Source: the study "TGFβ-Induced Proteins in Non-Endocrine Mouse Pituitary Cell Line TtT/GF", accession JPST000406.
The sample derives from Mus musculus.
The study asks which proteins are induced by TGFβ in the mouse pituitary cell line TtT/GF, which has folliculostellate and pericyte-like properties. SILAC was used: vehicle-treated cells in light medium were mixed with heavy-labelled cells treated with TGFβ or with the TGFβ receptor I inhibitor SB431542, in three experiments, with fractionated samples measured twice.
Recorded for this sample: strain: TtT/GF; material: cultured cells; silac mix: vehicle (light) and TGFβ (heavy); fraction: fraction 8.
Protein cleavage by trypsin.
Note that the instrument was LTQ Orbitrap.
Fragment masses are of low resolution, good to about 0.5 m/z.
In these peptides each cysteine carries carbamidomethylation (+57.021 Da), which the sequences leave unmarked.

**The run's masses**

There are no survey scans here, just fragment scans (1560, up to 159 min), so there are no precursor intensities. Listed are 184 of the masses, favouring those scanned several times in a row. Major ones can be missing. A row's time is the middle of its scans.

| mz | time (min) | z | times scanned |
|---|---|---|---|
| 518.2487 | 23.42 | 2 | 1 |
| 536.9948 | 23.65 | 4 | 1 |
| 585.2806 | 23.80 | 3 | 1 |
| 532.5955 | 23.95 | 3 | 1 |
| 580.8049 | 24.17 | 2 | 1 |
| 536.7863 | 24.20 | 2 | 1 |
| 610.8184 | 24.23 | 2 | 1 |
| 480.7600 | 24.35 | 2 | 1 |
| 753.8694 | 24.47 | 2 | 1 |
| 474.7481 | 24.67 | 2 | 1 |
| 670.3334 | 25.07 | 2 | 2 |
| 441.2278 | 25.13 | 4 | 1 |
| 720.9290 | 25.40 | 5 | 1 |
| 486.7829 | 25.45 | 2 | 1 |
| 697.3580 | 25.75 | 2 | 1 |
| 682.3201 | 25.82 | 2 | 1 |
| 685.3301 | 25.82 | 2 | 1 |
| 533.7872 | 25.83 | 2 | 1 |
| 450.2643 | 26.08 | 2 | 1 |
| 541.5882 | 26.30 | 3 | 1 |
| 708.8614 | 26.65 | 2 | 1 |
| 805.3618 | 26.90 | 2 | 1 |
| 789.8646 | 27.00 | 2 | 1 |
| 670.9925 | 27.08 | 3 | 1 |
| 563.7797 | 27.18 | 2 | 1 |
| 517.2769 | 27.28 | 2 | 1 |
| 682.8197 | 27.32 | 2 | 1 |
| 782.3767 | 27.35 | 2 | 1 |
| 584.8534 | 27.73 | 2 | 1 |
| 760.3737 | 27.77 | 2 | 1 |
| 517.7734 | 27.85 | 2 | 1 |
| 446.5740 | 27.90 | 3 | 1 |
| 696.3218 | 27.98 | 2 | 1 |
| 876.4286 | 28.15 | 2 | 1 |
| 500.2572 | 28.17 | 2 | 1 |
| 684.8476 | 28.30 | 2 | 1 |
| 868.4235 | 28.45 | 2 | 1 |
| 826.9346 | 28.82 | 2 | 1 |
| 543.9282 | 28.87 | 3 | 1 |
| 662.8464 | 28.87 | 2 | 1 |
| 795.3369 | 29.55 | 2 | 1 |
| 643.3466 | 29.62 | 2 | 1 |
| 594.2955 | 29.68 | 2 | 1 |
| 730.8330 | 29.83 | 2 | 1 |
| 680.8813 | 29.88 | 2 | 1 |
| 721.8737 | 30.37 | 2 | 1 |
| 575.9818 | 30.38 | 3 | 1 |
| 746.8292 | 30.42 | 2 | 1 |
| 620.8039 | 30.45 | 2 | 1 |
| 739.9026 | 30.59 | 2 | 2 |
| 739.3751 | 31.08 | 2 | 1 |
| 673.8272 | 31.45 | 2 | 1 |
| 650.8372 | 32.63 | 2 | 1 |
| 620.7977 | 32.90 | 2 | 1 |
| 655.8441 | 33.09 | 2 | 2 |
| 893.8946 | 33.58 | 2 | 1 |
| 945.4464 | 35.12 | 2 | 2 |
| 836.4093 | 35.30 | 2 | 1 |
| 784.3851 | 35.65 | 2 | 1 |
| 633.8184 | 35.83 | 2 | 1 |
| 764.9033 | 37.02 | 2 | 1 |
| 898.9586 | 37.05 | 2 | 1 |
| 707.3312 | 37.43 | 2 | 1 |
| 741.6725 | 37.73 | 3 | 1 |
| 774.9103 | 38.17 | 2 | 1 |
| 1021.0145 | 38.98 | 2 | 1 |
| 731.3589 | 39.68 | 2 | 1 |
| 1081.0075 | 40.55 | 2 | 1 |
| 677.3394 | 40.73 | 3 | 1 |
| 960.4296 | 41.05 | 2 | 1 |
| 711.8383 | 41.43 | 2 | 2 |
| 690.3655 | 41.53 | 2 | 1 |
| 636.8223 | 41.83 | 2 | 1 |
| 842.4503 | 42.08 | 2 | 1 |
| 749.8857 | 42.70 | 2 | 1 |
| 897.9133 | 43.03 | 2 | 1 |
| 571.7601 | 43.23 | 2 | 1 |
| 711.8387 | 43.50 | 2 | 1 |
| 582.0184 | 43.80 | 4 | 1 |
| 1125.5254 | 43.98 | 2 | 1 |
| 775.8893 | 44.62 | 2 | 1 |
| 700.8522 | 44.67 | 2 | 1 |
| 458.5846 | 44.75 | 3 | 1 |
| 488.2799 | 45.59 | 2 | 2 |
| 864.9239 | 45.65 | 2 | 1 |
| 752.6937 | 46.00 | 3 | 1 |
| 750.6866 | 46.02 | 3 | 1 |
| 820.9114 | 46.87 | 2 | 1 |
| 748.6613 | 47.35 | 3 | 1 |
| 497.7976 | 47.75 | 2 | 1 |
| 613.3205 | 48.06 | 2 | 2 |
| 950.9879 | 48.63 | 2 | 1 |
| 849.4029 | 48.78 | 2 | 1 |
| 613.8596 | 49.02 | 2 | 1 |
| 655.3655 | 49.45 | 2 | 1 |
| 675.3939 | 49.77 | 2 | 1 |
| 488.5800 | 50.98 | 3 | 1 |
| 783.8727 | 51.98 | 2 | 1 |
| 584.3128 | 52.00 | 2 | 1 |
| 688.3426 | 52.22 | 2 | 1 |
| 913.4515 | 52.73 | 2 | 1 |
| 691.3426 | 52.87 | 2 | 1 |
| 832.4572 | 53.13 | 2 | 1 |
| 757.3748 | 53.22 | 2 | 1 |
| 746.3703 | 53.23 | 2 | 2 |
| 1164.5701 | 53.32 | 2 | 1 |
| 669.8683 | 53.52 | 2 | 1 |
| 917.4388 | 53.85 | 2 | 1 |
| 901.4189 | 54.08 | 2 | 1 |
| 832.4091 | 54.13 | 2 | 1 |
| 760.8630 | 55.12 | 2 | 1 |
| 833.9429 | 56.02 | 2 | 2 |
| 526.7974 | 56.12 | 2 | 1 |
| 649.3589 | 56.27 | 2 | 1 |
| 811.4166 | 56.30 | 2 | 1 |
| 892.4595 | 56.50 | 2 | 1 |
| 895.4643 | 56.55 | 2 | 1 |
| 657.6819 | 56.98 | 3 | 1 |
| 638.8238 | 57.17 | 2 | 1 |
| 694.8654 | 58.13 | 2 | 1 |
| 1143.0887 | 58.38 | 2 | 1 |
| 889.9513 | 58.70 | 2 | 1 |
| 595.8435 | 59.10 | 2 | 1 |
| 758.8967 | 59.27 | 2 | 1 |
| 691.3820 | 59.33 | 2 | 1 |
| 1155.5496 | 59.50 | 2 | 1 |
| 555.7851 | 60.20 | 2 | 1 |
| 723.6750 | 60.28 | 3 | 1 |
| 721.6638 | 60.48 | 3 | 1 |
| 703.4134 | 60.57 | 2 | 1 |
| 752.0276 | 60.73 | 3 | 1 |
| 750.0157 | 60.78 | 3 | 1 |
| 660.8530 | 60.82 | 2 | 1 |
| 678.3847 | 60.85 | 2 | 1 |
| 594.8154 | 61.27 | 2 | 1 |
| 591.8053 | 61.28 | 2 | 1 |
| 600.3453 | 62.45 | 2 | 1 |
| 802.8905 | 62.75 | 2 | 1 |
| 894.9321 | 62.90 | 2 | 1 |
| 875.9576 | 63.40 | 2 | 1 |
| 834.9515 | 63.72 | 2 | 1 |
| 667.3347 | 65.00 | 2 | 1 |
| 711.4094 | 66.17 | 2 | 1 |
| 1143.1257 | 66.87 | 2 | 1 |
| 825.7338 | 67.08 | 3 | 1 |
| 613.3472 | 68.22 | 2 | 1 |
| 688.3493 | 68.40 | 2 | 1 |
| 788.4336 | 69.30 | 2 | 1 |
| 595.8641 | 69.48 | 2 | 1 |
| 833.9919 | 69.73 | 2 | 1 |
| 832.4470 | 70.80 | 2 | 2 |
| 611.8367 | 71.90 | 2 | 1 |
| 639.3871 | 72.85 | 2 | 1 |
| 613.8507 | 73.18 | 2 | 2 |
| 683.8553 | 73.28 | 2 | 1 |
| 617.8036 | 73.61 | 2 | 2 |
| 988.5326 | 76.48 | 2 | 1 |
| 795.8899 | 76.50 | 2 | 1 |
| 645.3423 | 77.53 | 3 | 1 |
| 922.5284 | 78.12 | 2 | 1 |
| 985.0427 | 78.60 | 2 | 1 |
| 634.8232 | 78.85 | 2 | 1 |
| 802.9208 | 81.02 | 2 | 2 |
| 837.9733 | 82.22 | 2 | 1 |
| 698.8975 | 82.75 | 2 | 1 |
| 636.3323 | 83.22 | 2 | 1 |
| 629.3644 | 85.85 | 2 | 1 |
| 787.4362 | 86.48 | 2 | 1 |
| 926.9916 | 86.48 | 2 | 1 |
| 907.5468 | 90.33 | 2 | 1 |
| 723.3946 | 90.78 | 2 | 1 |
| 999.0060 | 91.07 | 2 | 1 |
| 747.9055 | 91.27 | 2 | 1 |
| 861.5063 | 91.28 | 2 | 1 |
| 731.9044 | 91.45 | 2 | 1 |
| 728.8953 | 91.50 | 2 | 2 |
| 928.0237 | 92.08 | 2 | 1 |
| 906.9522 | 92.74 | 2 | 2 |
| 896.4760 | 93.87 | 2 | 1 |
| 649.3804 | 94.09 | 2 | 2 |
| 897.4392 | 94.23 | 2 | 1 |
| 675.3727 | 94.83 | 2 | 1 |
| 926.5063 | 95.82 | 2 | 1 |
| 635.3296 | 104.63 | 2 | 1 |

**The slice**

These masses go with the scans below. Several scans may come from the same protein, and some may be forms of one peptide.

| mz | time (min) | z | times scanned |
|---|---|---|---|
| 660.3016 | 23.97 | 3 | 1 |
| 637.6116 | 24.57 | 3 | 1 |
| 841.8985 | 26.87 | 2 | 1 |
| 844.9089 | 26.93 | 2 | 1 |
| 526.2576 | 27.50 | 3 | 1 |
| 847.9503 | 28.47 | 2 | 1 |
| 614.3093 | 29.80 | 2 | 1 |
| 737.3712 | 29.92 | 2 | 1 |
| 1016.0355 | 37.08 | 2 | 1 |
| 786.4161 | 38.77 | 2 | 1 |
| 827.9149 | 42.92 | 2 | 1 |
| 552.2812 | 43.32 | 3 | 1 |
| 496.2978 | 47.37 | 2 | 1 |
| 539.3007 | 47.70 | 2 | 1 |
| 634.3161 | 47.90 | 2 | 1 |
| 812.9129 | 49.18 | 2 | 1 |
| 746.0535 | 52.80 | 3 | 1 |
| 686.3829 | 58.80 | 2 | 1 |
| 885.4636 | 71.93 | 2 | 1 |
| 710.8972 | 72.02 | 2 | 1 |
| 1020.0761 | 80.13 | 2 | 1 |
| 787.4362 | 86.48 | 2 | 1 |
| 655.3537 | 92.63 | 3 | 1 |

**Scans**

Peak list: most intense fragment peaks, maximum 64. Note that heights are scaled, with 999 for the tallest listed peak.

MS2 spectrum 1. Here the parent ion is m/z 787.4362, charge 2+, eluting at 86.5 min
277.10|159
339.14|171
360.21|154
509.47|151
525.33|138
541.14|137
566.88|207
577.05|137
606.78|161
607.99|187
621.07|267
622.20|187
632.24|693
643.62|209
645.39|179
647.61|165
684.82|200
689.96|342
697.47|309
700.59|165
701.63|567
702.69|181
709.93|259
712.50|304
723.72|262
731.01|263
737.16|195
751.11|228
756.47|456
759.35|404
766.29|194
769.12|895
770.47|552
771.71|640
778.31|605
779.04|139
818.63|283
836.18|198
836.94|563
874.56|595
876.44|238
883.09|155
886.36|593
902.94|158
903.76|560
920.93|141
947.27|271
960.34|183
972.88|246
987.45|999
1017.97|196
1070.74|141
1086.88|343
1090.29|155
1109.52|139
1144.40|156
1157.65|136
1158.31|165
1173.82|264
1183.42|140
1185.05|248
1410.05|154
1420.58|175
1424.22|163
Suggested sequence: TEGLSVLNQAMAVIK [low, 50%]; YGGLK[+6.0201]TPTQLEGAAR[+6.0201] [very low, 5%]
Different peptides fit this precursor.
Source protein: Eukaryotic translation initiation factor 2 subunit 1 (Eif2s1, Q6ZWX6), if the peptide is right
Assigned peaks under the best match: 632.24 [y6], 700.59 [b7], 737.16 [y14^2], 778.31 [prec-H2O^2], 874.56 [y8], 987.45 [y9], 1086.88 [y10], 1173.82 [y11]

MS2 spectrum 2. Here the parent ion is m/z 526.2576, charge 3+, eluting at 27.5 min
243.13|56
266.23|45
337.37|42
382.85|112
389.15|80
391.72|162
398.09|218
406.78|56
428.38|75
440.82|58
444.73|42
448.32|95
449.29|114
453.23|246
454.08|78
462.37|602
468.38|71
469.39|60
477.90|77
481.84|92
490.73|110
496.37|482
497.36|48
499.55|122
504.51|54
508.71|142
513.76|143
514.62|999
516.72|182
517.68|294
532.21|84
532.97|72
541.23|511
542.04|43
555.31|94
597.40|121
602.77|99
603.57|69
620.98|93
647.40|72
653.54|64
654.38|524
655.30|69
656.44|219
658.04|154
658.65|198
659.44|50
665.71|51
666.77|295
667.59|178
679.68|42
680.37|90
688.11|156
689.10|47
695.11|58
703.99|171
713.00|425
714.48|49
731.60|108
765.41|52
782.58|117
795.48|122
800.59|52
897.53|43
Suggested sequence: AGHMVPSDQGEMALK[+6.0201] [high, 99%]
Source protein: Retinoid-inducible serine carboxypeptidase (Scpep1, Q920A5)
Assigned peaks: 266.23 [b3], 337.37 [y3], 382.85 [y7-H2O^2], 391.72 [y7^2], 449.29 [y8^2], 462.37 [b9^2], 468.38 [y4], 481.84 [b10-H2O^2], 490.73 [b10^2], 496.37 [b5], 497.36 [b5 iso1], 541.23 [y10^2], 555.31 [b11^2], 597.40 [y5], 620.98 [b12^2], 654.38 [y6], 655.30 [y6 iso1], 656.44 [y12^2 or b13^2], 680.37 [b7], 703.99 [b14-H2O^2], 713.00 [b14^2], 782.58 [y7], 795.48 [b8], 897.53 [y8]

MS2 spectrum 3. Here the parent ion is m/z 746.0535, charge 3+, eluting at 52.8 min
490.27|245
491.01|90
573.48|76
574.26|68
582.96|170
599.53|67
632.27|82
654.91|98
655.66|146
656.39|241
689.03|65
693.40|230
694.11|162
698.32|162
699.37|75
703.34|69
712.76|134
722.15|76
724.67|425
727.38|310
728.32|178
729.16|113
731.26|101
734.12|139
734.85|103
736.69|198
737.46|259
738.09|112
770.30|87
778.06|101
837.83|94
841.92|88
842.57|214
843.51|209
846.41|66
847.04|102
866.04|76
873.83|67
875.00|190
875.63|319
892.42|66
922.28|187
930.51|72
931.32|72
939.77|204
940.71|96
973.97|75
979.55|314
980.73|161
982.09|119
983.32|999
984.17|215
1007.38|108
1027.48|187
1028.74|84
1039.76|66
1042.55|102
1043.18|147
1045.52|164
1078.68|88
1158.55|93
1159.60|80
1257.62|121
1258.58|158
Suggested sequence: TGISEGHTVYIVHDGFEGLAK[+6.0201] [high, 99%]
Source protein: ATP-dependent 6-phosphofructokinase, liver type (Pfkl, P12382)
Assigned peaks: 689.03 [b13-H2O^2], 727.38 [y7 or y13^2], 778.06 [y14^2], 842.57 [y8], 846.41 [y15^2], 866.04 [y16-H2O^2], 875.00 [y16^2], 922.28 [b17^2], 930.51 [y17-H2O^2], 939.77 [y17^2], 973.97 [y18-H2O^2], 979.55 [y9], 980.73 [y9 iso1], 983.32 [y18^2], 1007.38 [b19^2], 1039.76 [y19^2], 1042.55 [b20^2], 1045.52 [b10], 1078.68 [y10], 1158.55 [b11], 1159.60 [b11 iso1], 1257.62 [b12]

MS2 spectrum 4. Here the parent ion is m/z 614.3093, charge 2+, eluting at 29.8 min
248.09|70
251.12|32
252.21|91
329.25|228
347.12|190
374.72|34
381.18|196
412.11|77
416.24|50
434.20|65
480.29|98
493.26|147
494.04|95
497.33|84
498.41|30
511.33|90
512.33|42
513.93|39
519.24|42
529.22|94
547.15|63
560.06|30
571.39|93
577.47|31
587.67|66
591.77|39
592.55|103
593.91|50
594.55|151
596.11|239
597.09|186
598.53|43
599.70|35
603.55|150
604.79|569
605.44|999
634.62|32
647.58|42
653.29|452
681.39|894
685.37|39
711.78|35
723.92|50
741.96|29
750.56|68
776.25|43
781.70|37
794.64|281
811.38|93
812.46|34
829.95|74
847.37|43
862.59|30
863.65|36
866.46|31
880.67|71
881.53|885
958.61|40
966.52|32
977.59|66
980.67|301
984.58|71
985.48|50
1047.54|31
Suggested sequence: CSVSLSNVEAR[+6.0201] [high, 99%]
Source protein: Cytosolic phospholipase A2 (Pla2g4a, P47713)
Assigned peaks: 248.09 [b2], 252.21 [y2], 329.25 [b3-H2O], 347.12 [b3], 381.18 [y3], 416.24 [b4-H2O], 434.20 [b4], 480.29 [y4], 519.24 [a5], 529.22 [b5-H2O], 594.55 [y5], 605.44 [prec-H2O^2], 681.39 [y6], 794.64 [y7], 847.37 [b8], 881.53 [y8], 980.67 [y9], 1047.54 [b10]

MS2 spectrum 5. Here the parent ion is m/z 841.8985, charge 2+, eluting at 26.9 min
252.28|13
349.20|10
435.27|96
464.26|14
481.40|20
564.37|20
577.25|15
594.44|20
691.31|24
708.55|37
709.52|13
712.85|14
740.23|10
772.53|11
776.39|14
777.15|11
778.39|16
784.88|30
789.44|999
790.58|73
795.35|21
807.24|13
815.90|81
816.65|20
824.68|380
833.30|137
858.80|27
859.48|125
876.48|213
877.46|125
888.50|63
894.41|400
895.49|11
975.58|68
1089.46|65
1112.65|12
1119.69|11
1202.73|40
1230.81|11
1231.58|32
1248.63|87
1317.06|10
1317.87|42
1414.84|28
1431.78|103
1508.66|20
Suggested sequence: NHNDLNSVPQEPYR [high, 99%]
Source protein: Lysosomal alpha-glucosidase (Gaa, P70699)
Assigned peaks: 349.20 [b3-NH3], 435.27 [y3], 464.26 [b4-NH3], 481.40 [b4], 564.37 [y4], 594.44 [b5], 691.31 [b6-NH3], 708.55 [b6], 709.52 [b6 iso1], 784.88 [y13^2], 789.44 [y6], 790.58 [y6 iso1], 795.35 [b7], 833.30 [prec-H2O^2], 876.48 [b8-H2O], 888.50 [y7], 894.41 [b8], 895.49 [b8 iso1], 975.58 [y8], 1089.46 [y9], 1202.73 [y10], 1231.58 [b11-NH3], 1248.63 [b11], 1414.84 [y12-NH3], 1431.78 [y12]

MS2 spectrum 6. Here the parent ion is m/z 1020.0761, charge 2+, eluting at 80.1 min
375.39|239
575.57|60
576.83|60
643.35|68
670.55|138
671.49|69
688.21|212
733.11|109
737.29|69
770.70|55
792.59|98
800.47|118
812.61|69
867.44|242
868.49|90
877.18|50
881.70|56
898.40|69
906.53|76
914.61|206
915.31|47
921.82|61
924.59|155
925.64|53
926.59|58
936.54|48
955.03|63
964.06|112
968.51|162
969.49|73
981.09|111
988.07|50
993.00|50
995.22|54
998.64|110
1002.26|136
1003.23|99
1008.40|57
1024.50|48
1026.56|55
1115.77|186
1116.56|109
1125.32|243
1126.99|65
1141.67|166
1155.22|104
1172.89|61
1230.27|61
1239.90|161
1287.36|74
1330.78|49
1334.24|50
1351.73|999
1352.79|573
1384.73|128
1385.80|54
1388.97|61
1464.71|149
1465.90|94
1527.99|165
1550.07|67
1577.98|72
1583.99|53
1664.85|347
Suggested sequence: GQIYILPIQVNPVNDPPR[+6.0201] [high, 99%]
Source protein: Chondroitin sulfate proteoglycan 4 (Cspg4, Q8VHY0)
Assigned peaks: 375.39 [y3], 575.57 [b5], 670.55 [b6-H2O], 688.21 [b6], 733.11 [y13^2], 800.47 [y7], 881.70 [b8-NH3], 898.40 [b8], 914.61 [y8], 998.64 [a9], 1026.56 [b9], 1141.67 [y10], 1239.90 [b11], 1351.73 [y12], 1352.79 [y12 iso1], 1464.71 [y13], 1465.90 [y13 iso1], 1550.07 [b14], 1577.98 [y14], 1664.85 [b15]

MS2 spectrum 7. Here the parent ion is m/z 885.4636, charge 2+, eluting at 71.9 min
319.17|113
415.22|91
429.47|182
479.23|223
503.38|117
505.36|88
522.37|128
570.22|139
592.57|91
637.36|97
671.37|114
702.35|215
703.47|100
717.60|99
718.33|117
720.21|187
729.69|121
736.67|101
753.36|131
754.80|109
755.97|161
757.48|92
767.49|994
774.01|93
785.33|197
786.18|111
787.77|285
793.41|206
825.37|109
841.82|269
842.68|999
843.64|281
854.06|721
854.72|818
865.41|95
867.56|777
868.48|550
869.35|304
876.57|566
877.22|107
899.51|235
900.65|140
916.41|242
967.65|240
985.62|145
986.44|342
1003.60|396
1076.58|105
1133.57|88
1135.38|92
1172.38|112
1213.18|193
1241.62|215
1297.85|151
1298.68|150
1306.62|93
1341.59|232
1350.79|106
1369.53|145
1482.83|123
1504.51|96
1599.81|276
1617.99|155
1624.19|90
Suggested sequence: ALTDAGCNLSPLQYIK[+6.0201] [high, 99%]
Source protein: Sec1 family domain-containing protein 1 (Scfd1, Q8BRF7)
Assigned peaks: 429.47 [y3], 671.37 [b7-H2O], 767.49 [y6], 785.33 [b8-H2O], 786.18 [b8-H2O iso1], 793.41 [y14^2], 854.72 [y7], 876.57 [prec-H2O^2], 899.51 [b9-NH3], 900.65 [b9-NH3 iso1], 916.41 [b9], 967.65 [y8], 986.44 [b10-NH3], 1003.60 [b10], 1241.62 [y10], 1341.59 [b13], 1369.53 [y12], 1504.51 [b14], 1599.81 [b15-H2O]

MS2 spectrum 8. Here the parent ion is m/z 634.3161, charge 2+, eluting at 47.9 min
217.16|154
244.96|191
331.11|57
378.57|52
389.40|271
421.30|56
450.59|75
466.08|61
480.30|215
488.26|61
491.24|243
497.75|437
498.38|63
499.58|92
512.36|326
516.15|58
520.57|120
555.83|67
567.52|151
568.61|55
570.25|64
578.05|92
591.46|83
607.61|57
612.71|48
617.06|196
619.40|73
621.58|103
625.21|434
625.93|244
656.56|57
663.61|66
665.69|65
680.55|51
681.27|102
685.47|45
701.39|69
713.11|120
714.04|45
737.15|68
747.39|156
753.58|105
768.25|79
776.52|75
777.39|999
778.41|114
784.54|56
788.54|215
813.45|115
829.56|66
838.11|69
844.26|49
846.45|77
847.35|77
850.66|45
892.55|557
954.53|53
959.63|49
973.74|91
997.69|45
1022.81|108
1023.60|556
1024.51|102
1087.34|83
Suggested sequence: LMMDPLSGQNR[+6.0201] [high, 99%]
Source protein: Heterogeneous nuclear ribonucleoprotein Q (Hnrnpr, Q8VHM5)
Assigned peaks: 217.16 [a2], 244.96 [b2], 389.40 [y7^2], 480.30 [y4], 491.24 [b4], 512.36 [y9^2], 567.52 [y5], 568.61 [y5 iso1], 570.25 [b5-H2O], 578.05 [y10^2], 625.21 [prec-H2O^2], 680.55 [y6], 701.39 [b6], 777.39 [y7], 778.41 [y7 iso1], 788.54 [b7], 892.55 [y8], 973.74 [b9], 1023.60 [y9], 1024.51 [y9 iso1], 1087.34 [b10]

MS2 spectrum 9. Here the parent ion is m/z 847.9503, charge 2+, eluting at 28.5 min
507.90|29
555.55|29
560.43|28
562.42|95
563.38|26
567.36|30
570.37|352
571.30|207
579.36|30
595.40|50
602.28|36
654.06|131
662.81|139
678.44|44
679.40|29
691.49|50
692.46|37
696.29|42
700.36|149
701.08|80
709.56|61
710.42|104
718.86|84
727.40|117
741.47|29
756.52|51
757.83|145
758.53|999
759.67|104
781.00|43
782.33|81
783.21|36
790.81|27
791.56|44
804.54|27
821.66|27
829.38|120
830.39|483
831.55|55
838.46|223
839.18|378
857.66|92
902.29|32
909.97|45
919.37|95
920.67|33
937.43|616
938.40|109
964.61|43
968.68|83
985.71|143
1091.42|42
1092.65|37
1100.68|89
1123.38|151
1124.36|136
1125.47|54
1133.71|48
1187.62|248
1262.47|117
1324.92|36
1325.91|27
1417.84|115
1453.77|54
Suggested sequence: IQEHSDQVPVGNIPR[+6.0201] [high, 99%]
Source protein: DNA replication licensing factor MCM7 (Mcm7, Q61881)
Assigned peaks: 562.42 [y5], 563.38 [y5 iso1], 567.36 [a5], 595.40 [b5], 654.06 [y12-H2O^2], 710.42 [b6], 727.40 [y13^2], 741.47 [y7-NH3], 758.53 [y7], 759.67 [y7 iso1], 791.56 [y14^2], 838.46 [b7], 839.18 [prec-H2O^2], 857.66 [y8], 937.43 [b8], 938.40 [b8 iso1], 968.68 [y9-NH3], 985.71 [y9], 1100.68 [y10], 1133.71 [b10], 1187.62 [y11], 1324.92 [y12], 1325.91 [y12 iso1], 1417.84 [b13], 1453.77 [y13]

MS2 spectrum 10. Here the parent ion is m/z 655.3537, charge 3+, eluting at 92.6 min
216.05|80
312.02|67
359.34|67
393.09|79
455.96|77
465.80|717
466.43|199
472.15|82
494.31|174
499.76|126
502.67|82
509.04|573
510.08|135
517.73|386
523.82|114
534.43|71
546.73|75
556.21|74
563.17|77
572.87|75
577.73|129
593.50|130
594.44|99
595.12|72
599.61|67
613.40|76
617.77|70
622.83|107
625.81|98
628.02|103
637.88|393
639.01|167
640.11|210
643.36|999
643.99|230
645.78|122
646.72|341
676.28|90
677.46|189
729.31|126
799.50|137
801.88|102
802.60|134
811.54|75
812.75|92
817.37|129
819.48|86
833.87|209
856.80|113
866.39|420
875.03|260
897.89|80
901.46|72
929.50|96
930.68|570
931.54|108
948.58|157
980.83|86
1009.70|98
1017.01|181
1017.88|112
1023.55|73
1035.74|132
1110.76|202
Suggested sequence: NTFAEITGLSPGVTYLFK[+6.0201] [high, 99%]
Source protein: Fibronectin (Fn1, P11276)
Assigned peaks: 216.05 [b2], 509.04 [b10-H2O^2], 517.73 [b10^2], 563.17 [b5], 676.28 [b6], 677.46 [y5], 801.88 [y15^2], 875.03 [y16^2], 930.68 [y8], 931.54 [y8 iso1]

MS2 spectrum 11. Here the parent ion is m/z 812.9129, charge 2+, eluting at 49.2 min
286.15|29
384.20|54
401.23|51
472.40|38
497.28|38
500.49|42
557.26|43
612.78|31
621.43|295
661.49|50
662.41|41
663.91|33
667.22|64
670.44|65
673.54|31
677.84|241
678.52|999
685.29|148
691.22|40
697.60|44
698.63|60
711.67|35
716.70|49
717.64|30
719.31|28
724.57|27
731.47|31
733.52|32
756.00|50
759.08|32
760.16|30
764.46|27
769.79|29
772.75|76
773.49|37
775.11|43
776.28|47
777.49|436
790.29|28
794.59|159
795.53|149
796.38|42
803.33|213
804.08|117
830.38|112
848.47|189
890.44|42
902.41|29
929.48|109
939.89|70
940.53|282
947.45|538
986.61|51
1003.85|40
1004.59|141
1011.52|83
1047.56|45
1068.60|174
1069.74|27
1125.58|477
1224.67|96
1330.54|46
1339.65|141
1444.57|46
Suggested sequence: WVDVGGAYVGPTQNR[+6.0201] [high, 99%]
Source protein: Amine oxidase [flavin-containing] A (Maoa, Q64133)
Assigned peaks: 286.15 [b2], 384.20 [b3-NH3], 401.23 [b3], 472.40 [a4], 557.26 [b5], 621.43 [y5], 670.44 [y13^2], 678.52 [y6], 685.29 [b7], 777.49 [y7], 830.38 [b8-H2O], 848.47 [b8], 929.48 [b9-H2O], 940.53 [y8], 947.45 [b9], 986.61 [b10-H2O], 1004.59 [b10], 1011.52 [y9], 1068.60 [y10], 1069.74 [y10 iso1], 1125.58 [y11], 1224.67 [y12], 1330.54 [b13], 1339.65 [y13], 1444.57 [b14]

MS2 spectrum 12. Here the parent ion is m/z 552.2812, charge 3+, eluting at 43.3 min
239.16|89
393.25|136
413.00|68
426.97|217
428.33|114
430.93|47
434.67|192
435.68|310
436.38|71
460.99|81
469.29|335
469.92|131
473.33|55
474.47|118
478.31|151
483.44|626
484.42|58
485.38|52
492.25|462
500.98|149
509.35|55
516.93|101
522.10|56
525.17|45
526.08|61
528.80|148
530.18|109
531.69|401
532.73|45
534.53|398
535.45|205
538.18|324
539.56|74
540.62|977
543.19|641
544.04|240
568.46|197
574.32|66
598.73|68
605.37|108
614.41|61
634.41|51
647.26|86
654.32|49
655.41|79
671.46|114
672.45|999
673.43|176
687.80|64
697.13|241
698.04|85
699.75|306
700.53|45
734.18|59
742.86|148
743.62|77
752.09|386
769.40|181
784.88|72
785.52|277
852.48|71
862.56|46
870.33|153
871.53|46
Suggested sequence: THMVVSNTLEDFQK[+6.0201] [high, 99%]
Source protein: Bifunctional glutamate/proline--tRNA ligase (Eprs1, Q8CGC7)
Assigned peaks: 239.16 [b2], 393.25 [y6^2], 426.97 [b8-H2O^2], 428.33 [y3], 435.68 [b8^2], 469.29 [b4], 483.44 [b9-H2O^2], 492.25 [b9^2], 500.98 [y8^2], 543.19 [y4], 544.04 [y4 iso1], 568.46 [b5], 605.37 [b11-H2O^2], 614.41 [b11^2], 654.32 [y5-H2O], 672.45 [y5], 673.43 [y5 iso1], 687.80 [b12^2], 742.86 [b13-H2O^2], 752.09 [b13^2], 769.40 [b7], 785.52 [y6], 852.48 [b8-H2O], 870.33 [b8], 871.53 [b8 iso1]

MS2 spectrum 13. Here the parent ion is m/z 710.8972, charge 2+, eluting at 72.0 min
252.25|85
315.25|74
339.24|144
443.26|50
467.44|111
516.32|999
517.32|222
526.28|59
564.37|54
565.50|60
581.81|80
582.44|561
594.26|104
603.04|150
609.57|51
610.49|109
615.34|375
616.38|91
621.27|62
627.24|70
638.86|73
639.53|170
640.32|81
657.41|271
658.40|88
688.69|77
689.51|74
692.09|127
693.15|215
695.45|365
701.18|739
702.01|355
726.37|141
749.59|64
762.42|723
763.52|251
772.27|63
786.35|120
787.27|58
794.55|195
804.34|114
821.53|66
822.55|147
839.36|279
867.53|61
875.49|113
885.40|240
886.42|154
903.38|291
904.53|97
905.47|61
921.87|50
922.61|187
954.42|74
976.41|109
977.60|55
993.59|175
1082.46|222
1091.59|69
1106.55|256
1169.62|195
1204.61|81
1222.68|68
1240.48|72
Suggested sequence: NSILAQVLDQSAR[+6.0201] [high, 99%]
Source protein: Programmed cell death protein 5 (Pdcd5, P56812)
Assigned peaks: 252.25 [y2], 315.25 [b3], 339.24 [y3], 467.44 [y4], 564.37 [y5-H2O], 582.44 [y5], 609.57 [b6-H2O], 610.49 [y11^2 or b6-NH3], 627.24 [b6], 695.45 [y6], 726.37 [b7], 794.55 [y7], 821.53 [b8-H2O], 822.55 [b8-NH3], 839.36 [b8], 922.61 [y8], 954.42 [b9], 993.59 [y9], 1082.46 [b10], 1106.55 [y10], 1169.62 [b11], 1222.68 [b12-H2O]

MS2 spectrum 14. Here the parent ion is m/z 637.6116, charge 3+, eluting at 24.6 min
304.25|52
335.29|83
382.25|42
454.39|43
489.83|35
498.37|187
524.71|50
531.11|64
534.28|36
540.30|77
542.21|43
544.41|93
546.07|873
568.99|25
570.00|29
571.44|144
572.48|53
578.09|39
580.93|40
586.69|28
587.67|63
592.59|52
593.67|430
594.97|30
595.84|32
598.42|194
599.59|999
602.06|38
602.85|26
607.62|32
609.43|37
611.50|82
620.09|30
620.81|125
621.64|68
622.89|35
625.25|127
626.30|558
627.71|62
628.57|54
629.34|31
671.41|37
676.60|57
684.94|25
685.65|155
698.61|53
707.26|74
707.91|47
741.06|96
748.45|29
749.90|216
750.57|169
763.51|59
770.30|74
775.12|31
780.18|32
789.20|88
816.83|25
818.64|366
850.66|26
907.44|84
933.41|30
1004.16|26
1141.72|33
Suggested sequence: DCHEEVYAGSHQYPGR[+6.0201] [high, 99%]
Source protein: Golgi resident protein GCP60 (Acbd3, Q8BMP6)
Assigned peaks: 335.29 [y3], 454.39 [y8^2], 489.83 [y9^2], 498.37 [y4], 542.21 [b4], 546.07 [y14^3], 571.44 [y10^2], 599.59 [y15^3], 620.81 [y11^2], 626.30 [y5], 671.41 [b5], 685.65 [y12^2], 707.26 [b12^2], 741.06 [y13-H2O^2], 749.90 [y13^2], 763.51 [y6], 770.30 [b6], 789.20 [b13^2], 818.64 [y14^2], 907.44 [y8], 933.41 [b7], 1141.72 [y10]

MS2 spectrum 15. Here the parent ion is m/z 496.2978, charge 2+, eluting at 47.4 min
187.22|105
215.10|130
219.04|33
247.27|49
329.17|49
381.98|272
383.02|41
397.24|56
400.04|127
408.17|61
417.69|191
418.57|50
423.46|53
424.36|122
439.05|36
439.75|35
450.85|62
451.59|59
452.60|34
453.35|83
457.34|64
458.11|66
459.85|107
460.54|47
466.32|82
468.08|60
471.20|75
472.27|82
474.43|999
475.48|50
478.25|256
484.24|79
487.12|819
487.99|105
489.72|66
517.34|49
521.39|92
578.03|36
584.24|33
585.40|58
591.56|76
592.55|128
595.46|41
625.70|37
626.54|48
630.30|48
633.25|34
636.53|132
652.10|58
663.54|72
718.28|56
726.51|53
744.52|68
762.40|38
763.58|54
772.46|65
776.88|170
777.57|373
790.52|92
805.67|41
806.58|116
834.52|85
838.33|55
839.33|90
Suggested sequence: DVNAAIAAIK[+6.0201] [high, 99%]
Source protein: Tubulin alpha-4A chain (Tuba4a, P68368)
Assigned peaks: 187.22 [a2], 215.10 [b2], 329.17 [b3], 381.98 [b4-H2O], 400.04 [b4], 408.17 [y4], 453.35 [b5-H2O], 471.20 [b5], 487.12 [prec-H2O^2], 521.39 [y5], 584.24 [b6], 592.55 [y6], 663.54 [y7], 726.51 [b8], 777.57 [y8], 839.33 [b9]

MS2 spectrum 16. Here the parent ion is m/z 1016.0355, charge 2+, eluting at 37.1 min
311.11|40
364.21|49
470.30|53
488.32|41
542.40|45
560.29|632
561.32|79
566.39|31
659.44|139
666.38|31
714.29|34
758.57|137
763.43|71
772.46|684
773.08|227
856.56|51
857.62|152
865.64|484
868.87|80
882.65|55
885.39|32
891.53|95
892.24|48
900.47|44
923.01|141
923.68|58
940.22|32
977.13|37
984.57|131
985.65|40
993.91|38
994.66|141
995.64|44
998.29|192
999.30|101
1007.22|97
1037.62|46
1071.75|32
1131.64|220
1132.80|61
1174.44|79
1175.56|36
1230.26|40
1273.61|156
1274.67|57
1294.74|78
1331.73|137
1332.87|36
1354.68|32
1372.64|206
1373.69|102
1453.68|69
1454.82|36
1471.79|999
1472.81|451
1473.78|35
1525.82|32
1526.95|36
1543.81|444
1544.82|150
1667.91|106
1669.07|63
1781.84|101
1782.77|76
Suggested sequence: GEDSVPDTVHHVVVPVNPK[+6.0201] [high, 99%]
Source protein: ATP-dependent RNA helicase DDX1 (Ddx1, Q91VR5)
Assigned peaks: 364.21 [y3], 470.30 [b5-H2O], 488.32 [b5], 542.40 [y5-H2O], 560.29 [y5], 561.32 [y5 iso1], 566.39 [y10^2], 659.44 [y6], 666.38 [y12^2], 758.57 [y7], 763.43 [y14-H2O^2], 772.46 [y14^2], 856.56 [y16-H2O^2], 857.62 [y8], 865.64 [y16^2], 891.53 [b17^2], 900.47 [b9], 923.01 [y17^2], 994.66 [y9], 995.64 [y9 iso1], 1007.22 [prec-H2O^2], 1037.62 [b10], 1131.64 [y10], 1132.80 [y10 iso1], 1174.44 [b11], 1175.56 [b11 iso1], 1273.61 [b12], 1274.67 [b12 iso1], 1331.73 [y12], 1332.87 [y12 iso1], 1354.68 [b13-H2O], 1372.64 [b13], 1373.69 [b13 iso1], 1453.68 [b14-H2O], 1454.82 [b14-H2O iso1], 1471.79 [b14], 1472.81 [b14 iso1], 1525.82 [y14-H2O], 1526.95 [y14-NH3], 1543.81 [y14], 1544.82 [y14 iso1], 1667.91 [b16], 1669.07 [b16 iso1], 1781.84 [b17], 1782.77 [b17 iso1]

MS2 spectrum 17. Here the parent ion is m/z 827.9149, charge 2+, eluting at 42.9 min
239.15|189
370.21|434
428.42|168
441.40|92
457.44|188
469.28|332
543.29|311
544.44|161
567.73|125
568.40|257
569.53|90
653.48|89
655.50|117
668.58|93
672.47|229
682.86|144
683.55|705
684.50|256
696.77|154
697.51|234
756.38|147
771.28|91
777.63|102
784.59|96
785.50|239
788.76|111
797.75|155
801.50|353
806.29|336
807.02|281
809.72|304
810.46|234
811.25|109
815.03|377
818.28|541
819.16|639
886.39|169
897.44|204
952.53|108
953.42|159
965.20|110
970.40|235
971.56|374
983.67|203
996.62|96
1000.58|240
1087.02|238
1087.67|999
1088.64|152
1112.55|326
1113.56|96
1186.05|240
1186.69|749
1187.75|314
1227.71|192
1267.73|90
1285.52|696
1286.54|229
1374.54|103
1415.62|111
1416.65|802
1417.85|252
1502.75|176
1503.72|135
Same neutral mass as scan 12, at another charge and at about the same time. Recurring here: that scan's b2, b4, b5, y3, y4, y5 and y6.
Suggested sequence: THMVVSNTLEDFQK[+6.0201] [high, 99%]
Source protein: Bifunctional glutamate/proline--tRNA ligase (Eprs1, Q8CGC7)
Assigned peaks: 239.15 [b2], 370.21 [b3], 428.42 [y3], 469.28 [b4], 543.29 [y4], 568.40 [b5], 569.53 [b5 iso1], 655.50 [b6], 672.47 [y5], 777.63 [y13^2], 785.50 [y6], 819.16 [prec-H2O^2], 886.39 [y7], 1000.58 [y8], 1087.67 [y9], 1088.64 [y9 iso1], 1112.55 [b10], 1113.56 [b10 iso1], 1186.69 [y10], 1187.75 [y10 iso1], 1227.71 [b11], 1267.73 [y11-H2O], 1416.65 [y12], 1417.85 [y12 iso1], 1502.75 [b13], 1503.72 [b13 iso1]

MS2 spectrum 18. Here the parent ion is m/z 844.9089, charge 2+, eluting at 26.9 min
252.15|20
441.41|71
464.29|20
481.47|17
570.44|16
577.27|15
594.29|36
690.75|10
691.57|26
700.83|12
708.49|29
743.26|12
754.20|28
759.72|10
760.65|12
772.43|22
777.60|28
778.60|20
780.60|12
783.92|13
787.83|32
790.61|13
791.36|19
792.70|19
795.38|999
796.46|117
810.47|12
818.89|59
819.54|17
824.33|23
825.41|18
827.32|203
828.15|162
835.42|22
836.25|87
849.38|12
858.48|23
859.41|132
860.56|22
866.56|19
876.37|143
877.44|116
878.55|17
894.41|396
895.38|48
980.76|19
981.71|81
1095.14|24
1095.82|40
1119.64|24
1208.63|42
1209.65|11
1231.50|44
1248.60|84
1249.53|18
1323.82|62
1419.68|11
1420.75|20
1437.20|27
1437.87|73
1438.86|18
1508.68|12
Compared with scan 5, the neutral mass is about 6.02 Da heavier. Shared peaks include that scan's b5, b6 and b11. Moved by the same mass: scan 5's y3 to 441.41, y8 to 981.71, y9 to 1095.82, y10 to 1208.63, y12 to 1437.87.
Suggested sequence: NHNDLNSVPQEPYR[+6.0201] [high, 99%]
Source protein: Lysosomal alpha-glucosidase (Gaa, P70699)
Assigned peaks: 441.41 [y3], 594.29 [b5], 691.57 [b6-NH3], 708.49 [b6], 787.83 [y13^2], 795.38 [y6 or b7], 836.25 [prec-H2O^2], 876.37 [b8-H2O], 894.41 [y7 or b8], 981.71 [y8], 1095.82 [y9], 1119.64 [b10], 1208.63 [y10], 1209.65 [y10 iso1], 1231.50 [b11-NH3], 1248.60 [b11], 1249.53 [b11 iso1], 1323.82 [y11], 1420.75 [y12-NH3], 1437.87 [y12], 1438.86 [y12 iso1]

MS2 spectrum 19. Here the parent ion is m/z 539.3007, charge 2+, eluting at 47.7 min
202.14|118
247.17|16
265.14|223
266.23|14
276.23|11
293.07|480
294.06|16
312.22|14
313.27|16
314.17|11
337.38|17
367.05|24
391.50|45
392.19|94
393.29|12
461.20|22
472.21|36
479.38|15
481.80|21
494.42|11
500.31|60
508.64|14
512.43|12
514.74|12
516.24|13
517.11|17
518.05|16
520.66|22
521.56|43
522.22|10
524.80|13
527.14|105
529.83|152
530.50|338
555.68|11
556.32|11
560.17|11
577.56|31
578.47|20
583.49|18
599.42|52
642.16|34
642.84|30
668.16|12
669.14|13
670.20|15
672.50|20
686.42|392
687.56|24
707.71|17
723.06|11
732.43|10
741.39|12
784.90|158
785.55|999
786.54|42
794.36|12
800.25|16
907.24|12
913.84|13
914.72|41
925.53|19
Suggested sequence: YEVSVYALK[+6.0201] [high, 99%]
Source protein: Fibronectin (Fn1, P11276)
Assigned peaks: 265.14 [a2], 293.07 [b2], 392.19 [b3], 393.29 [b3 iso1], 461.20 [b4-H2O], 500.31 [y4], 530.50 [prec-H2O^2], 599.42 [y5], 686.42 [y6], 687.56 [y6 iso1], 785.55 [y7], 786.54 [y7 iso1]

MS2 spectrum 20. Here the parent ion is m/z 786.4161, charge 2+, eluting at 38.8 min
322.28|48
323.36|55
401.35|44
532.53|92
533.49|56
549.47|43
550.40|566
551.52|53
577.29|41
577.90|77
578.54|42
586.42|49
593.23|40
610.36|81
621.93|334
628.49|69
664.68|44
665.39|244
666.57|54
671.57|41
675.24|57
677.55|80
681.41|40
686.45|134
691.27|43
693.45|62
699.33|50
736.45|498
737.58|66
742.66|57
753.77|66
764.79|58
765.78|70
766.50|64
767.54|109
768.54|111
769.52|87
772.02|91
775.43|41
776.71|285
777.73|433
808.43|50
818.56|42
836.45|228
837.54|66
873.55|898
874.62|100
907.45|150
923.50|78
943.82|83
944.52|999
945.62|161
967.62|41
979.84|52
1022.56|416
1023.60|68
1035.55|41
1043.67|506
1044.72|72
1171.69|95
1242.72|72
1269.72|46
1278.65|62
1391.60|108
Suggested sequence: ISEQFKASMKQFK [high, 98%]
Source protein: Zinc finger CCCH-type antiviral protein 1 (Zc3hav1, Q3UPF5)
Assigned peaks: 532.53 [y4-H2O], 550.40 [y4], 551.52 [y4 iso1], 577.29 [a5], 621.93 [y10^2], 681.41 [y5], 686.45 [y11^2], 768.54 [y6], 777.73 [prec-H2O^2], 873.55 [b8-H2O], 874.62 [b8-H2O iso1], 967.62 [y8], 1022.56 [b9], 1023.60 [b9 iso1], 1242.72 [y10], 1278.65 [b11]

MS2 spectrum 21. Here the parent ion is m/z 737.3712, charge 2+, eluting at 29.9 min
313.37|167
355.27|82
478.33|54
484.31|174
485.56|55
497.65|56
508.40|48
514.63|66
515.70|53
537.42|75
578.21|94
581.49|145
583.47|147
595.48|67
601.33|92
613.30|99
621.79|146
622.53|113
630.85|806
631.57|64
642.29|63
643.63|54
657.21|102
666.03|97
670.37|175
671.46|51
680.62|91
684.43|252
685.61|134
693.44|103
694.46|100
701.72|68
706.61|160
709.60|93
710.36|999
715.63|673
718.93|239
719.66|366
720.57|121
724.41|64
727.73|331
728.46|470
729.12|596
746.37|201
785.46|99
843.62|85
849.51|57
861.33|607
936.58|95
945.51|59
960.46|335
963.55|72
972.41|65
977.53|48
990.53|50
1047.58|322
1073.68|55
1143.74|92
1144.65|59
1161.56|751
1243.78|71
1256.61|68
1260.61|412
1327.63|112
Suggested sequence: NVVNSVDYVEHAK [high, 99%]
Source protein: Syntaxin-2 (Stx2, Q00262)
Assigned peaks: 313.37 [b3], 355.27 [y3], 484.31 [y4], 581.49 [y10^2], 583.47 [y5], 595.48 [b6-H2O], 613.30 [b6], 621.79 [y11-H2O^2], 630.85 [y11^2], 680.62 [y12^2], 710.36 [b7-H2O], 746.37 [y6], 861.33 [y7], 960.46 [y8], 972.41 [b9-H2O], 990.53 [b9], 1047.58 [y9], 1161.56 [y10], 1256.61 [b11], 1260.61 [y11], 1327.63 [b12]

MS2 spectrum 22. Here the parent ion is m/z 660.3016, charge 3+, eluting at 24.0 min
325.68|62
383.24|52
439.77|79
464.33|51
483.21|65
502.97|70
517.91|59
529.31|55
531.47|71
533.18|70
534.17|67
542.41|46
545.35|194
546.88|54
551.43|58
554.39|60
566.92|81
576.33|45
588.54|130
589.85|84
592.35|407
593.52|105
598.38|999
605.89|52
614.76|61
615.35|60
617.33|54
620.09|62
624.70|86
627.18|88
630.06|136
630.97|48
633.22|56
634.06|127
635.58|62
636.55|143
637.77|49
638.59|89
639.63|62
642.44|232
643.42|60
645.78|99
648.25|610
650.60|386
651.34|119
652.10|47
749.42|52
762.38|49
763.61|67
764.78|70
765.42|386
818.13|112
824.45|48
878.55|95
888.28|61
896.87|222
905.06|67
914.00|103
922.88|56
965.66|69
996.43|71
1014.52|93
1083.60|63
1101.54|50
Suggested sequence: ADGTCHVTTASLDGESSHK[+6.0201] [high, 99%]
Source protein: Phospholipid-transporting ATPase IH (Atp11a, P98197)
Assigned peaks: 464.33 [y4], 551.43 [b11^2], 598.38 [y17^3], 620.09 [y12^2], 642.44 [b6], 643.42 [b6 iso1], 650.60 [y6], 765.42 [y7], 818.13 [y15^2], 824.45 [b8-H2O], 878.55 [y8], 896.87 [y17^2], 914.00 [b18^2], 965.66 [y9], 1014.52 [b10], 1083.60 [b11-H2O], 1101.54 [b11]

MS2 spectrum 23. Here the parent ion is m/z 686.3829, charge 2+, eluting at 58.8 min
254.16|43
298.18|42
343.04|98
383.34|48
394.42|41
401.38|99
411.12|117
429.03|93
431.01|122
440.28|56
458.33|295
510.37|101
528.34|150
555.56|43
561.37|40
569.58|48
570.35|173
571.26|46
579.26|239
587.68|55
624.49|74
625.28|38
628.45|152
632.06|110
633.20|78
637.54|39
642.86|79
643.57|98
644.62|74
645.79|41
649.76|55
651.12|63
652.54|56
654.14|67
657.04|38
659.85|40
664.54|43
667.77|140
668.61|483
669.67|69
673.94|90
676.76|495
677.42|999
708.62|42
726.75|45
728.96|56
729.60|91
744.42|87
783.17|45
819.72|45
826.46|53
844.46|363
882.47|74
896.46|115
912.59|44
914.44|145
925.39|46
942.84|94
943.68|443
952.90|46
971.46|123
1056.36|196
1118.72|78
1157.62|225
Suggested sequence: TLTIVDTGIGM[+15.9949]TK[+6.0201] [low, 45%]; TLTLVDTGIGM[+15.9949]TK[+6.0201] [low, 45%]
The I/L forms fit the peaks equally well.
Source protein: Heat shock protein HSP 90-beta (Hsp90ab1, P11499) (or a close relative)
Assigned peaks under the best match: 254.16 [y2], 298.18 [b3-H2O], 383.34 [y3-H2O], 401.38 [y3 or a4], 411.12 [b4-H2O], 440.28 [y4-H2O], 458.33 [y4], 510.37 [b5-H2O], 528.34 [b5], 570.35 [y11-H2O^2], 579.26 [y11^2], 628.45 [y6], 643.57 [b6], 677.42 [prec-H2O^2], 729.60 [y7], 744.42 [b7], 826.46 [y8-H2O], 844.46 [y8], 896.46 [b9-H2O], 914.44 [b9], 925.39 [y9-H2O], 943.68 [y9], 971.46 [b10], 1056.36 [y10], 1118.72 [b11], 1157.62 [y11]

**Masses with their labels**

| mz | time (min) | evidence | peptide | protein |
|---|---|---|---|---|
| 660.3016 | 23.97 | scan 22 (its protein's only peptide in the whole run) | ADGTCHVTTASLDGESSHK[+6.0201] | Atp11a (rests on one peptide) |
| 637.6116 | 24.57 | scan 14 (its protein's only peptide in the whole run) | DCHEEVYAGSHQYPGR[+6.0201] | Acbd3 (rests on one peptide) |
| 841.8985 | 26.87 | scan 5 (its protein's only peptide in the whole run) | NHNDLNSVPQEPYR | Gaa (rests on one peptide) |
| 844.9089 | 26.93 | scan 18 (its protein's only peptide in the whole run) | NHNDLNSVPQEPYR[+6.0201] | Gaa (rests on one peptide) |
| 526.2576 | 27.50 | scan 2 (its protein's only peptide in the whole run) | AGHMVPSDQGEMALK[+6.0201] | Scpep1 (rests on one peptide) |
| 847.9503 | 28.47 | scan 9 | IQEHSDQVPVGNIPR[+6.0201] | Mcm7 |
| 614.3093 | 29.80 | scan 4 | CSVSLSNVEAR[+6.0201] | Pla2g4a |
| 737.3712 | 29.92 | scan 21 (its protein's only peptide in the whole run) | NVVNSVDYVEHAK | Stx2 (rests on one peptide) |
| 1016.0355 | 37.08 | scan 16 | GEDSVPDTVHHVVVPVNPK[+6.0201] | Ddx1 |
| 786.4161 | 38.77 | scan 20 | ISEQFKASMKQFK | Zc3hav1 |
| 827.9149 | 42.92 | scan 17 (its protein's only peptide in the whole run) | THMVVSNTLEDFQK[+6.0201] | Eprs1 (rests on one peptide) |
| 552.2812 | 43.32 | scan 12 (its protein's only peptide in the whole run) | THMVVSNTLEDFQK[+6.0201] | Eprs1 (rests on one peptide) |
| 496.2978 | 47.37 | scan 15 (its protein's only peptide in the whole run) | DVNAAIAAIK[+6.0201] | Tuba4a (rests on one peptide) |
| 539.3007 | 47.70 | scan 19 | YEVSVYALK[+6.0201] | Fn1 |
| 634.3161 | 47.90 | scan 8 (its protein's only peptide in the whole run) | LMMDPLSGQNR[+6.0201] | Hnrnpr (rests on one peptide) |
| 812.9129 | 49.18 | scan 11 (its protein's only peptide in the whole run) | WVDVGGAYVGPTQNR[+6.0201] | Maoa (rests on one peptide) |
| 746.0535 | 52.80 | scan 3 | TGISEGHTVYIVHDGFEGLAK[+6.0201] | Pfkl |
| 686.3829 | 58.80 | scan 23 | TLTIVDTGIGM[+15.9949]TK[+6.0201] (I or L uncertain) | Hsp90ab1 (or a close relative) |
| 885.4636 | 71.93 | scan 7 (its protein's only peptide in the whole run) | ALTDAGCNLSPLQYIK[+6.0201] | Scfd1 (rests on one peptide) |
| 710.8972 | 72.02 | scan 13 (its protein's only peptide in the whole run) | NSILAQVLDQSAR[+6.0201] | Pdcd5 (rests on one peptide) |
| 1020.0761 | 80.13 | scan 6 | GQIYILPIQVNPVNDPPR[+6.0201] | Cspg4 |
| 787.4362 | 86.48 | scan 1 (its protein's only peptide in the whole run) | TEGLSVLNQAMAVIK (only a guess) | Eif2s1, if the peptide is right (rests on one peptide) |
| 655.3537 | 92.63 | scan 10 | NTFAEITGLSPGVTYLFK[+6.0201] | Fn1 |

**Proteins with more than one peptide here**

- Scans 10 and 19: 2 peptides of Fibronectin (Fn1, P11276). These scans cover residues 958-975 and 1878-1886 of its 2477 residues.